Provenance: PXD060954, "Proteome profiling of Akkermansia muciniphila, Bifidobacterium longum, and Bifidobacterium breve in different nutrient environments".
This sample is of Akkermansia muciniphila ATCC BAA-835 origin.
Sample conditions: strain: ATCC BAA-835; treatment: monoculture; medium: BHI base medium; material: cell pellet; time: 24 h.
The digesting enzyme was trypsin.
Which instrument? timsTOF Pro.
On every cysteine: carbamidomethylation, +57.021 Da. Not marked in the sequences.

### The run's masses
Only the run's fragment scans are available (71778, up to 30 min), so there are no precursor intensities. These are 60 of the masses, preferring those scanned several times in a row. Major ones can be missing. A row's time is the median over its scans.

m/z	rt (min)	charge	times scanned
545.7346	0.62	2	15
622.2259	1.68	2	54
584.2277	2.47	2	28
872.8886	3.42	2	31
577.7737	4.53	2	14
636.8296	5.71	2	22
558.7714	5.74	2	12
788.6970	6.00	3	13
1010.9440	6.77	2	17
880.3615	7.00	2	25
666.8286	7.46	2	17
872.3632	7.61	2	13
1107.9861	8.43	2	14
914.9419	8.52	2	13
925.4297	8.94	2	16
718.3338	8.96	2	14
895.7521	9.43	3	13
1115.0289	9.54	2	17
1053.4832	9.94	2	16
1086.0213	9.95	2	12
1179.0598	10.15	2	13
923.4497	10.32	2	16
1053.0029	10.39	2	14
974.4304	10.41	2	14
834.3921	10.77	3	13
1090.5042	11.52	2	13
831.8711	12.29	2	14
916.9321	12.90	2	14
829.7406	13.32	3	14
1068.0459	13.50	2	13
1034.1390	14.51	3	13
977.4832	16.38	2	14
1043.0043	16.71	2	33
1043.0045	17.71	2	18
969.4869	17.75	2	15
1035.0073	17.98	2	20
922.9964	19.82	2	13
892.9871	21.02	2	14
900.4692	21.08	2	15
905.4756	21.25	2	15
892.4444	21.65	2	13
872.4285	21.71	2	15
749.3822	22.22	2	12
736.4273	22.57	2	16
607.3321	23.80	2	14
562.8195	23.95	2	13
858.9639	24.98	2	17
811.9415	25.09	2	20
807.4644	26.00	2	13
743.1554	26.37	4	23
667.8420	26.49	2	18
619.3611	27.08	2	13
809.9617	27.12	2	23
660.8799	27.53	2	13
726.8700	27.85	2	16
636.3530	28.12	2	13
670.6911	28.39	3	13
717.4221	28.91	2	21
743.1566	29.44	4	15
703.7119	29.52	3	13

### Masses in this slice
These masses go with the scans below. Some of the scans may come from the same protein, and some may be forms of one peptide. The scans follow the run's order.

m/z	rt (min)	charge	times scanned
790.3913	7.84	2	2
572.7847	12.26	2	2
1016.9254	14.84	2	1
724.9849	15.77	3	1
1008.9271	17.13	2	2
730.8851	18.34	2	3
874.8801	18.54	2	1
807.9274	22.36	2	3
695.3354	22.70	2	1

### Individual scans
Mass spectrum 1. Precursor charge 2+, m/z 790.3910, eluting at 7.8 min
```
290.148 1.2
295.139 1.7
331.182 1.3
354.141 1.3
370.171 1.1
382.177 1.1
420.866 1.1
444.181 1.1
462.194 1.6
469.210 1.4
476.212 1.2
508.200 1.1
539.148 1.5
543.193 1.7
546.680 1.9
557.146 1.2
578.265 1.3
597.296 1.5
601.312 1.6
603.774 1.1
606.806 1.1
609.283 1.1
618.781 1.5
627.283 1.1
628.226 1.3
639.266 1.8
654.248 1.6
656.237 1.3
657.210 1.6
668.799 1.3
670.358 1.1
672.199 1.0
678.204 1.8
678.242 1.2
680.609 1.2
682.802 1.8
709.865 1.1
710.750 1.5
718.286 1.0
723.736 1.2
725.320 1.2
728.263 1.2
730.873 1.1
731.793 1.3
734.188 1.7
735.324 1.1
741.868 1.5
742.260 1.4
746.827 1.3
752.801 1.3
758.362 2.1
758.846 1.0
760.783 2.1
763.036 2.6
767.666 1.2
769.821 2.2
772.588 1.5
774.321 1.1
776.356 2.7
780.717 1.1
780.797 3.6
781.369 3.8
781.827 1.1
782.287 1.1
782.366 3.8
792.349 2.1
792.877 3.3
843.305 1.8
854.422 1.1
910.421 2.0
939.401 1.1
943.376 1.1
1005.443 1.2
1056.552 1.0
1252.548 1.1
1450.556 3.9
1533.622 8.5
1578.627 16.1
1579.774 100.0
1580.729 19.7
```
Explained peaks: nothing assigned
Matches: no confident match

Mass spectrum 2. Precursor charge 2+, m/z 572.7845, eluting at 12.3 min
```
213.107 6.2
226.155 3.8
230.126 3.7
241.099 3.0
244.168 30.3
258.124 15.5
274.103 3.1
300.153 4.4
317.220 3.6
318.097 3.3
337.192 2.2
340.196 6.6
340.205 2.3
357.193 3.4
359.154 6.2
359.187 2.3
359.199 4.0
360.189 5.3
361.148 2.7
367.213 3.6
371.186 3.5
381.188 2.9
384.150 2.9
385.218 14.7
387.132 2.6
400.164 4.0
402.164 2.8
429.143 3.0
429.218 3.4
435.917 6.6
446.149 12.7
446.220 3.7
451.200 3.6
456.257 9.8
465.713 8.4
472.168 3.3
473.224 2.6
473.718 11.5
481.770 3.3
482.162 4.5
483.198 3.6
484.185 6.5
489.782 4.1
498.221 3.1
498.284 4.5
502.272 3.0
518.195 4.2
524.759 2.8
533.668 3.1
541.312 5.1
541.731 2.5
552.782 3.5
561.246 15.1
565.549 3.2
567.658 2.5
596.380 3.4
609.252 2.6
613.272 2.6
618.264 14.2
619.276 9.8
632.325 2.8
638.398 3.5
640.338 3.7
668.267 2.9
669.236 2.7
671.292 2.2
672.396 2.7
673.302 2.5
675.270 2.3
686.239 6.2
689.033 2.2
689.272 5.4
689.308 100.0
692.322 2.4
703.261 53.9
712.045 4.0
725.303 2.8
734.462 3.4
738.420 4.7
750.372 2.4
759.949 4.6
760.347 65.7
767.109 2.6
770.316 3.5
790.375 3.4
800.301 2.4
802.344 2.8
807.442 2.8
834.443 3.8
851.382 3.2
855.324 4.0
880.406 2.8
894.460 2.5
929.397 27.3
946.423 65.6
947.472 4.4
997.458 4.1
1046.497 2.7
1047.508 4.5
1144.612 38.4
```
Explained peaks:
* 244.17 = y(2) +PK
* 359.19 = y(3) +D
* 446.22 = y(4) +S
* 561.25 = y(5) +D
* 618.26 = y(6) +G
* 689.31 = y(7) +A
* 760.35 = y(8) +A
* 946.42 = y(9) +W
* 473.72 = y(9)(2+)
* 385.22 = b(3) +VVW
* 456.26 = b(4) +A
* 226.16 = y(2)-18
* 671.29 = y(7)-18
* 929.40 = y(9)-17
* 367.21 = b(3)-18
* 230.13 = int WA-28
* 258.12 = int WA
Matches: {"VVWAAGDSDPK": "99%"}
Protein: DUF5069 domain-containing protein (Amuc_0504, B2UNX2)

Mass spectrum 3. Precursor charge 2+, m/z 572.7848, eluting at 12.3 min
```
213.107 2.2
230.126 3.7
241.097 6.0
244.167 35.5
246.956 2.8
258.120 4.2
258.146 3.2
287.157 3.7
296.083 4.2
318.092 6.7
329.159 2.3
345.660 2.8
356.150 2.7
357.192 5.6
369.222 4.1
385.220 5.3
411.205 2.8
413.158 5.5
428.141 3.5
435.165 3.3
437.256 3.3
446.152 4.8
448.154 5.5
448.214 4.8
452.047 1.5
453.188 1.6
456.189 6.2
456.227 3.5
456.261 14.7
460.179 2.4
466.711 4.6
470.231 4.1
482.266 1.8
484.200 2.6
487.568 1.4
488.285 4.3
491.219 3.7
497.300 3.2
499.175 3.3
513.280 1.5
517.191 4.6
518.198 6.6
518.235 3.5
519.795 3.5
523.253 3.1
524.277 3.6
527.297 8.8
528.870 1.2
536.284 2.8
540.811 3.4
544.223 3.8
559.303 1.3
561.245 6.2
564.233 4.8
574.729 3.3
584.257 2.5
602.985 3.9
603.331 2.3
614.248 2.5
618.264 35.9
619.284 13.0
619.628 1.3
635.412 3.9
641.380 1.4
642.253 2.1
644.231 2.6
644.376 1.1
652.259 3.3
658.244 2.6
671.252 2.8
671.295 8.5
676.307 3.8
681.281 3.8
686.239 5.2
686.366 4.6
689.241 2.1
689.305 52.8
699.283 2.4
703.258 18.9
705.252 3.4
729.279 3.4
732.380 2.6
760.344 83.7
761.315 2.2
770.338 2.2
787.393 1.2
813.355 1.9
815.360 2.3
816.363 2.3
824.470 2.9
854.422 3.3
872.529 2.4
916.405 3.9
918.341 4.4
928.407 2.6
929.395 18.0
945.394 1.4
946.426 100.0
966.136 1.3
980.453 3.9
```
The same precursor as scan 2 and at about the same time. Recurring here: scan 2's b(3), b(4), y(2), y(5), y(6), y(7), y(8) and y(9).
Explained peaks:
* 244.17 = y(2) +PK
* 561.25 = y(5) +DSD
* 618.26 = y(6) +G
* 689.31 = y(7) +A
* 760.34 = y(8) +A
* 946.43 = y(9) +W
* 523.25 = y(10)(2+) +V
* 385.22 = b(3) +VVW
* 456.26 = b(4) +A
* 527.30 = b(5) +A
* 544.22 = y(5)-17
* 671.30 = y(7)-18
* 928.41 = y(9)-18
* 929.40 = y(9)-17
* 980.45 = b(10)-18
* 318.09 = int DSD
* 329.16 = int WAA
* 357.19 = int VWA
Matches: {"VVWAAGDSDPK": "99%"}
Protein: DUF5069 domain-containing protein (Amuc_0504, B2UNX2)

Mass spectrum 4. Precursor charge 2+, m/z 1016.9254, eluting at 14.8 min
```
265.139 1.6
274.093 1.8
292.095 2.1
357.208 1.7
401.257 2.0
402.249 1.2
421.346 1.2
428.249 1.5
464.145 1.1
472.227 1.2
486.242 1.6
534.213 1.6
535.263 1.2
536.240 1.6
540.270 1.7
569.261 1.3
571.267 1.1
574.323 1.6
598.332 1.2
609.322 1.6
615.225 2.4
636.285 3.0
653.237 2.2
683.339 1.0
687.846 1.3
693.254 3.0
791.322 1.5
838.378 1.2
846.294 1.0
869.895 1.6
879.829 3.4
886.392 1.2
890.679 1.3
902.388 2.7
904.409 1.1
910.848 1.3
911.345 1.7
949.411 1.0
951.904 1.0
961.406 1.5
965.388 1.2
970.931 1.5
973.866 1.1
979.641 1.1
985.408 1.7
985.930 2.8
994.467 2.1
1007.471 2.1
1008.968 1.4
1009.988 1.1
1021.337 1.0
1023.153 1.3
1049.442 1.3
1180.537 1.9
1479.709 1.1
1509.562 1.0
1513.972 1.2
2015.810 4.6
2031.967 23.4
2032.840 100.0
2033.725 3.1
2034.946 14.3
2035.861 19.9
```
Explained peaks:
* 693.25 = y(5)
* 910.85 = y(15)(2+)
* 357.21 = b(4)
* 791.32 = b(8)
* 904.41 = b(9) +I
* 1180.54 = b(11) +IY
* 486.24 = b(5)-18
* 886.39 = b(9)-18
* 911.35 = y(15)(2+)+i
Matches: {"LVGSM(ox)GDDIIYCCENDR": "90%"}
Protein: DUF5069 domain-containing protein (Amuc_0504, B2UNX2)

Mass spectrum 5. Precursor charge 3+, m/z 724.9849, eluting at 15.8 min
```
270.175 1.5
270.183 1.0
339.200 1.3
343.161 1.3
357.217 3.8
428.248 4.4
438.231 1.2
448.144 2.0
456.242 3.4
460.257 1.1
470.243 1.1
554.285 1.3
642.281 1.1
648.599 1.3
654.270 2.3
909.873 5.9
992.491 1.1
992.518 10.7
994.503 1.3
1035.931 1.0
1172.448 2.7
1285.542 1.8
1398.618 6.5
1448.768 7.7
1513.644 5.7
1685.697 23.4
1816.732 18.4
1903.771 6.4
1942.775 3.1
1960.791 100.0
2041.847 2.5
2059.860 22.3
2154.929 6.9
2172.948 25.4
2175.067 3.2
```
Explained peaks:
* 1172.45 = y(8)
* 1285.54 = y(9) +I
* 1398.62 = y(10) +I
* 1513.64 = y(11) +D
* 1685.70 = y(13) +GD
* 1816.73 = y(14) +M
* 1903.77 = y(15) +S
* 1960.79 = y(16) +G
* 654.27 = y(16)(3+)
* 2059.86 = y(17) +V
* 270.18 = b(3) +LVG
* 357.22 = b(4) +S
* 1942.78 = y(16)-18
* 2041.85 = y(17)-18
* 339.20 = b(4)-18
* 470.24 = b(5)-18
* 642.28 = b(7)-18
* 2172.95 = prec
Matches: {"LVGSMGDDIIYCCENDRR": "99%"}
Protein: DUF5069 domain-containing protein (Amuc_0504, B2UNX2)

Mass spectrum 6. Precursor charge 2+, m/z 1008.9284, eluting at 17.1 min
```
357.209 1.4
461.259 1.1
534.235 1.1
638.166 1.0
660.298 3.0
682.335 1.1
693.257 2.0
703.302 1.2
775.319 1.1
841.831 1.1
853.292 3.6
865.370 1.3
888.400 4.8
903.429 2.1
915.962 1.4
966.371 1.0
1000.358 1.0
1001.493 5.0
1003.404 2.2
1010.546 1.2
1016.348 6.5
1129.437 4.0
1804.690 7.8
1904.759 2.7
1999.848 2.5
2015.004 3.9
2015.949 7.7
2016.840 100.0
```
Relative to scan 4, the neutral mass is about 15.99 Da lighter. The peaks in common include that scan's b(4) and y(5). Shifted by that mass: scan 4's b(8) to 775.32, b(9) to 888.40.
Explained peaks:
* 693.26 = y(5)
* 853.29 = y(6) +C
* 1016.35 = y(7) +Y
* 1129.44 = y(8) +I
* 1804.69 = y(15)
* 357.21 = b(4)
* 660.30 = b(7) +MGD
* 775.32 = b(8) +D
* 888.40 = b(9) +I
* 1001.49 = b(10) +I
* 2016.84 = prec
Matches: {"LVGSMGDDIIYCCENDR": "99%"}
Protein: DUF5069 domain-containing protein (Amuc_0504, B2UNX2)

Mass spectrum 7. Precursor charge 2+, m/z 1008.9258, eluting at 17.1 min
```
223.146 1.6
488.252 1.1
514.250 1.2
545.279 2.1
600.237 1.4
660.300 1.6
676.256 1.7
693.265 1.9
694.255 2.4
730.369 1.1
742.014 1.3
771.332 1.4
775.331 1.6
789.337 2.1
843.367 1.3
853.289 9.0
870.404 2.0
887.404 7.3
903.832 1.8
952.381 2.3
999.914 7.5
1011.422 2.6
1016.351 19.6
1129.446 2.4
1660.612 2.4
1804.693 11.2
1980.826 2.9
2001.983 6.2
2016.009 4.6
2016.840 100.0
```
The same precursor as scan 6 and at about the same time. Recurring here: scan 6's b(7), b(8), y(5), y(6), y(7), y(8) and y(15).
Explained peaks:
* 693.27 = y(5)
* 853.29 = y(6) +C
* 1016.35 = y(7) +Y
* 1129.45 = y(8) +I
* 1660.61 = y(13)
* 1804.69 = y(15) +GS
* 952.38 = y(16)(2+) +V
* 488.25 = b(5)
* 545.28 = b(6) +G
* 660.30 = b(7) +D
* 775.33 = b(8) +D
* 870.40 = b(9)-18
* 999.91 = prec-18(2+)
* 2016.84 = prec
Matches: {"LVGSMGDDIIYCCENDR": "99%"}
Protein: DUF5069 domain-containing protein (Amuc_0504, B2UNX2)

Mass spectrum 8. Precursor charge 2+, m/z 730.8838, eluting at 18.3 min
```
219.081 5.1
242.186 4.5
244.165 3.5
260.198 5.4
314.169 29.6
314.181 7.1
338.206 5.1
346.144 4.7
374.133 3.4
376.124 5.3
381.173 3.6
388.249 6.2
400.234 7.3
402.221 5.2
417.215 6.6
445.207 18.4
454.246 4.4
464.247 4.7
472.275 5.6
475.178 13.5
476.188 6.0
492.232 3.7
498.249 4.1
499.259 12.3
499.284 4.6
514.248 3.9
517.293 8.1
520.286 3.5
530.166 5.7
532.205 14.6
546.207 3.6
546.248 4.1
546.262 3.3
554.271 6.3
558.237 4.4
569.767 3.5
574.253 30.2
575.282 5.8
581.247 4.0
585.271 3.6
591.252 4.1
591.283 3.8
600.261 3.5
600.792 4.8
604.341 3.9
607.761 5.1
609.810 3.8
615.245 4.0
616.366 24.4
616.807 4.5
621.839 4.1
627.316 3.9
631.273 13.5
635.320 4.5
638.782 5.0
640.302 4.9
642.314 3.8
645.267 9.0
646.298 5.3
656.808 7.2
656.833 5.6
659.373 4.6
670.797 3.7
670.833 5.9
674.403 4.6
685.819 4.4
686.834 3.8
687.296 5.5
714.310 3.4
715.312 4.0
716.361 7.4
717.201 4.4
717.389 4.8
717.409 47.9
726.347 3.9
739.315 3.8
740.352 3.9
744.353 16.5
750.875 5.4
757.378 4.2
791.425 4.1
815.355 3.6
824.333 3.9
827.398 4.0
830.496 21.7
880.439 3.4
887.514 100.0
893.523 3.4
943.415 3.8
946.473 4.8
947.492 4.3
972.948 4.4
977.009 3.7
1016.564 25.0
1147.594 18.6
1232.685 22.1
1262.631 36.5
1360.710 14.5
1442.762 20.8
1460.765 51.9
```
Explained peaks:
* 260.20 = y(2) +LK
* 388.25 = y(3) +Q
* 517.29 = y(4) +E
* 616.37 = y(5) +V
* 717.41 = y(6) +T
* 830.50 = y(7) +I
* 887.51 = y(8) +G
* 1016.56 = y(9) +E
* 1147.59 = y(10) +M
* 1262.63 = y(11) +D
* 314.17 = b(3) +VVD
* 445.21 = b(4) +M
* 574.25 = b(5) +E
* 631.27 = b(6) +G
* 744.35 = b(7) +I
* 242.19 = y(2)-18
* 499.28 = y(4)-18
* 726.35 = b(7)-18
* 827.40 = b(8)-18
* 417.22 = a(4)
* 716.36 = a(7)
* 1460.77 = prec
* 346.14 = int VDM
Matches: {"VVDMEGITVEQLK": "99%"}
Protein: Flavodoxin/nitric oxide synthase (Amuc_1899, B2UNJ7)

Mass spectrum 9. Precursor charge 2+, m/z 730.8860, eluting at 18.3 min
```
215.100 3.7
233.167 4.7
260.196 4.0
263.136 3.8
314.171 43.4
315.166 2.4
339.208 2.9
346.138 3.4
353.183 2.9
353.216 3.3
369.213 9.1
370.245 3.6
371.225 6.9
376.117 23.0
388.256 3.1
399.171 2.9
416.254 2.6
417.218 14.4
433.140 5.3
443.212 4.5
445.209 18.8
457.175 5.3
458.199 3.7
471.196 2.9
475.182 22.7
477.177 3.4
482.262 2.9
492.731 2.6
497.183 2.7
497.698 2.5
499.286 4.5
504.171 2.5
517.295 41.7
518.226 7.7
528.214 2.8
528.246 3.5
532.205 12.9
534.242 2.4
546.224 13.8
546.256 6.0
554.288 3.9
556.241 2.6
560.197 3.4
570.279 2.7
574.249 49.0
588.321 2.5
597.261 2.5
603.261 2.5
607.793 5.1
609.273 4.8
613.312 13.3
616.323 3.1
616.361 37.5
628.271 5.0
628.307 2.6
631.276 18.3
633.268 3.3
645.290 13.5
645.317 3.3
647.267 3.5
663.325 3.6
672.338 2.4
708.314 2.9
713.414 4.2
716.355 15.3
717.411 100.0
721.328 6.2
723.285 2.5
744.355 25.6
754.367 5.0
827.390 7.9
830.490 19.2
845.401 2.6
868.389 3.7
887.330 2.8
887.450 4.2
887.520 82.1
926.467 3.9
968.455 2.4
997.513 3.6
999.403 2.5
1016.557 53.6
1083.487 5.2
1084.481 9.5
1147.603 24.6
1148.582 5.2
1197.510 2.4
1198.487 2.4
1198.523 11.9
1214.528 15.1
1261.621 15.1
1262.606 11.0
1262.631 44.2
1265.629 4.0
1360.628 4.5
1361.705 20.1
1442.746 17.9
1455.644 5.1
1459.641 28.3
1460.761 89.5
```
Same precursor as scan 8 and at about the same time. Recurring here: that scan's y(4), y(5), y(6), y(7), y(8), y(9), y(10) and y(11).
Explained peaks:
* 260.20 = y(2) +LK
* 388.26 = y(3) +Q
* 517.30 = y(4) +E
* 616.36 = y(5) +V
* 717.41 = y(6) +T
* 830.49 = y(7) +I
* 887.52 = y(8) +G
* 1016.56 = y(9) +E
* 1147.60 = y(10) +M
* 1262.63 = y(11) +D
* 1361.71 = y(12) +V
* 314.17 = b(3) +VVD
* 445.21 = b(4) +M
* 574.25 = b(5) +E
* 631.28 = b(6) +G
* 744.36 = b(7) +I
* 845.40 = b(8) +T
* 370.25 = y(3)-18
* 371.23 = y(3)-17
* 499.29 = y(4)-18
* 672.34 = y(12)-18(2+)
* 556.24 = b(5)-18
* 827.39 = b(8)-18
* 926.47 = b(9)-18
* 417.22 = a(4)
* 546.26 = a(5)
* 1460.76 = prec
* 215.10 = int VD
* 376.12 = int DME
* 433.14 = int DMEG
* 475.18 = int VDME
Matches: {"VVDMEGITVEQLK": "99%"}
Protein: Flavodoxin/nitric oxide synthase (Amuc_1899, B2UNJ7)

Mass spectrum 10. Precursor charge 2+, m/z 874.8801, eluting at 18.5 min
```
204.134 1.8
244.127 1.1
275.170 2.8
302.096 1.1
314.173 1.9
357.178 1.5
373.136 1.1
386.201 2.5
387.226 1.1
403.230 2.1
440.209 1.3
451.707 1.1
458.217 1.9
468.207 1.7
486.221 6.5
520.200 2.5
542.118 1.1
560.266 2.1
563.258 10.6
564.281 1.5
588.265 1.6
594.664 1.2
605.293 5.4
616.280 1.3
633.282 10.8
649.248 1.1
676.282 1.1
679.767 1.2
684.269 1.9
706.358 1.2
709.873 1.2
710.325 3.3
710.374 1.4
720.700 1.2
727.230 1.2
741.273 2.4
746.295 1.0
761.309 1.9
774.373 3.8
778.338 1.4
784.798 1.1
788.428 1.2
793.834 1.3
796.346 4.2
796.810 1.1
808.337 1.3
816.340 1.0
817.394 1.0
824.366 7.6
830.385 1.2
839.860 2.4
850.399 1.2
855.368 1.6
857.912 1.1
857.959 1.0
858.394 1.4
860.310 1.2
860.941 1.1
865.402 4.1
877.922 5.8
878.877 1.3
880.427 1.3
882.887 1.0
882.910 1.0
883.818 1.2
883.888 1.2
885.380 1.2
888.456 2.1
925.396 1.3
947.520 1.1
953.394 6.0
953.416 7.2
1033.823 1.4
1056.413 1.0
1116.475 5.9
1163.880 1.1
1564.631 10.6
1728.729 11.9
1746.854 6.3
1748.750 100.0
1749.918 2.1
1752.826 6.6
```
Explained peaks:
* 204.13 = y(2) +GK
* 275.17 = y(3) +A
* 403.23 = y(4) +Q
* 563.26 = y(5) +C
* 710.33 = y(6) +F
* 824.37 = y(7) +N
* 953.42 = y(8) +E
* 1116.48 = y(9) +Y
* 1564.63 = y(13)
* 357.18 = b(4)
* 486.22 = b(5) +E
* 633.28 = b(6) +F
* 796.35 = b(7) +Y
* 925.40 = b(8) +E
* 386.20 = y(4)-17
* 468.21 = b(5)-18
* 778.34 = b(7)-18
* 605.29 = a(6)
* 1748.75 = prec
* 302.10 = int GDE
Matches: {"ALGDEFYENFCQAGK": "99%"}
Protein: Flavodoxin/nitric oxide synthase (Amuc_1899, B2UNJ7)

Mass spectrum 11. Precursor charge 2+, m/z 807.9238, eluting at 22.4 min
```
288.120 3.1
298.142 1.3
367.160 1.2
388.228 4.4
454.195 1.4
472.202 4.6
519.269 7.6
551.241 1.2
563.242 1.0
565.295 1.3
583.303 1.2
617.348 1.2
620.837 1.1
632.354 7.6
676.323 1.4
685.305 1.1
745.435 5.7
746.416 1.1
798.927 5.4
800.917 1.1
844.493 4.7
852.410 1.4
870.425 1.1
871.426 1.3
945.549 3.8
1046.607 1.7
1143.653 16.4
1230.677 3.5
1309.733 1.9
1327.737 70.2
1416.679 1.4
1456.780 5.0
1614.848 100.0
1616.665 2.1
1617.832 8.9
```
Explained peaks:
* 388.23 = y(4)
* 519.27 = y(5) +M
* 632.35 = y(6) +L
* 745.44 = y(7) +L
* 844.49 = y(8) +V
* 945.55 = y(9) +T
* 1046.61 = y(10) +T
* 1143.65 = y(11) +P
* 1230.68 = y(12) +S
* 1327.74 = y(13) +P
* 1456.78 = y(14) +E
* 288.12 = b(3) +TGE
* 472.20 = b(5) +PS
* 870.43 = b(9)
* 1309.73 = y(13)-18
* 367.16 = b(4)-18
* 454.20 = b(5)-18
* 551.24 = b(6)-18
* 852.41 = b(9)-18
* 798.93 = prec-18(2+)
* 1614.85 = prec
* 583.30 = int PSPTTV
Matches: {"TGEPSPTTVLLMAAAR": "99%"}
Protein: DUF5069 domain-containing protein (Amuc_0504, B2UNX2)

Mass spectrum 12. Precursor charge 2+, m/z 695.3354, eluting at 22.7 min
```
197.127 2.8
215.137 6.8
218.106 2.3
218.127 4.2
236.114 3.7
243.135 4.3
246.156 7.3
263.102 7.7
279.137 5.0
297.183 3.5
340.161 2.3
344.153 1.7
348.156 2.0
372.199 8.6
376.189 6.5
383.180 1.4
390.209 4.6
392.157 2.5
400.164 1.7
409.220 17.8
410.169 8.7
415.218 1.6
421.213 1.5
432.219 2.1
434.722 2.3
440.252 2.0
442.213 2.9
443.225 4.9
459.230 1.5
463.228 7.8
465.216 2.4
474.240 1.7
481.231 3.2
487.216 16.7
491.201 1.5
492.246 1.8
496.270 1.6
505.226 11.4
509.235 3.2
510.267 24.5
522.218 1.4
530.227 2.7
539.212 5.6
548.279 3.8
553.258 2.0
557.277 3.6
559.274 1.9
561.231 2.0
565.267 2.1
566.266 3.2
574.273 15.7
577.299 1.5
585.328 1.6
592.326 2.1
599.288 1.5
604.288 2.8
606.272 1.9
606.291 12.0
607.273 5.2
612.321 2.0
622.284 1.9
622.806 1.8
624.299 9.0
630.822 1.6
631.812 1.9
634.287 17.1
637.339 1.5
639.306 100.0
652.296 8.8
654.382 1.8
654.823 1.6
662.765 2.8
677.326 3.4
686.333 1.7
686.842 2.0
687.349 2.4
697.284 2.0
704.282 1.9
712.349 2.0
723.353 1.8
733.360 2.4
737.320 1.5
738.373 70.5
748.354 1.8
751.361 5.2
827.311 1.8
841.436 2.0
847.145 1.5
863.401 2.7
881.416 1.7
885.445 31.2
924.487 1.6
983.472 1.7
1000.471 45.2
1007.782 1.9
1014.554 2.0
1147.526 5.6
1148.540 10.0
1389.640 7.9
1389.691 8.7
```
Explained peaks:
* 246.16 = y(2) +AR
* 409.22 = y(3) +Y
* 510.27 = y(4) +T
* 639.31 = y(5) +E
* 738.37 = y(6) +V
* 885.45 = y(7) +F
* 443.23 = y(7)(2+)
* 1000.47 = y(8) +D
* 1147.53 = y(9) +F
* 574.27 = y(9)(2+)
* 630.82 = y(10)(2+) +L
* 243.14 = b(2) +EL
* 390.21 = b(3) +F
* 505.23 = b(4) +D
* 652.30 = b(5) +F
* 751.36 = b(6) +V
* 622.28 = y(5)-17
* 565.27 = y(9)-18(2+)
* 372.20 = b(3)-18
* 487.22 = b(4)-18
* 634.29 = b(5)-18
* 733.36 = b(6)-18
* 215.14 = a(2)
* 624.30 = a(5)
* 686.33 = prec-18(2+)
* 263.10 = int FD
* 410.17 = int FDF
* 509.24 = int FDFV
Matches: {"ELFDFVETYAR": "99%"}
Protein: DUF5069 domain-containing protein (Amuc_0504, B2UNX2)

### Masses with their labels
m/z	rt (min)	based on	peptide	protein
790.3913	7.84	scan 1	unknown	-
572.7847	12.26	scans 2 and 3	VVWAAGDSDPK	DUF5069 domain-containing protein (B2UNX2)
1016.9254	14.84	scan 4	LVGSM(ox)GDDIIYCCENDR	DUF5069 domain-containing protein (B2UNX2)
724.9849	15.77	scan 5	LVGSMGDDIIYCCENDRR	DUF5069 domain-containing protein (B2UNX2)
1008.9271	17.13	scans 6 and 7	LVGSMGDDIIYCCENDR	DUF5069 domain-containing protein (B2UNX2)
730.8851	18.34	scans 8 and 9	VVDMEGITVEQLK	Flavodoxin/nitric oxide synthase (B2UNJ7)
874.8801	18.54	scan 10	ALGDEFYENFCQAGK	Flavodoxin/nitric oxide synthase (B2UNJ7)
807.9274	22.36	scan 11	TGEPSPTTVLLMAAAR	DUF5069 domain-containing protein (B2UNX2)
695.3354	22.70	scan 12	ELFDFVETYAR	DUF5069 domain-containing protein (B2UNX2)

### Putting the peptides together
- Scans 2, 3, 4, 5, 6, 7, 11 and 12: 5 peptides of DUF5069 domain-containing protein (Amuc_0504, B2UNX2). These scans cover residues 49-75, 122-139 and 155-165 of its 187 residues.
- Scans 8, 9 and 10: 2 peptides of Flavodoxin/nitric oxide synthase (Amuc_1899, B2UNJ7). These scans cover residues 34-46 and 90-104 of its 144 residues.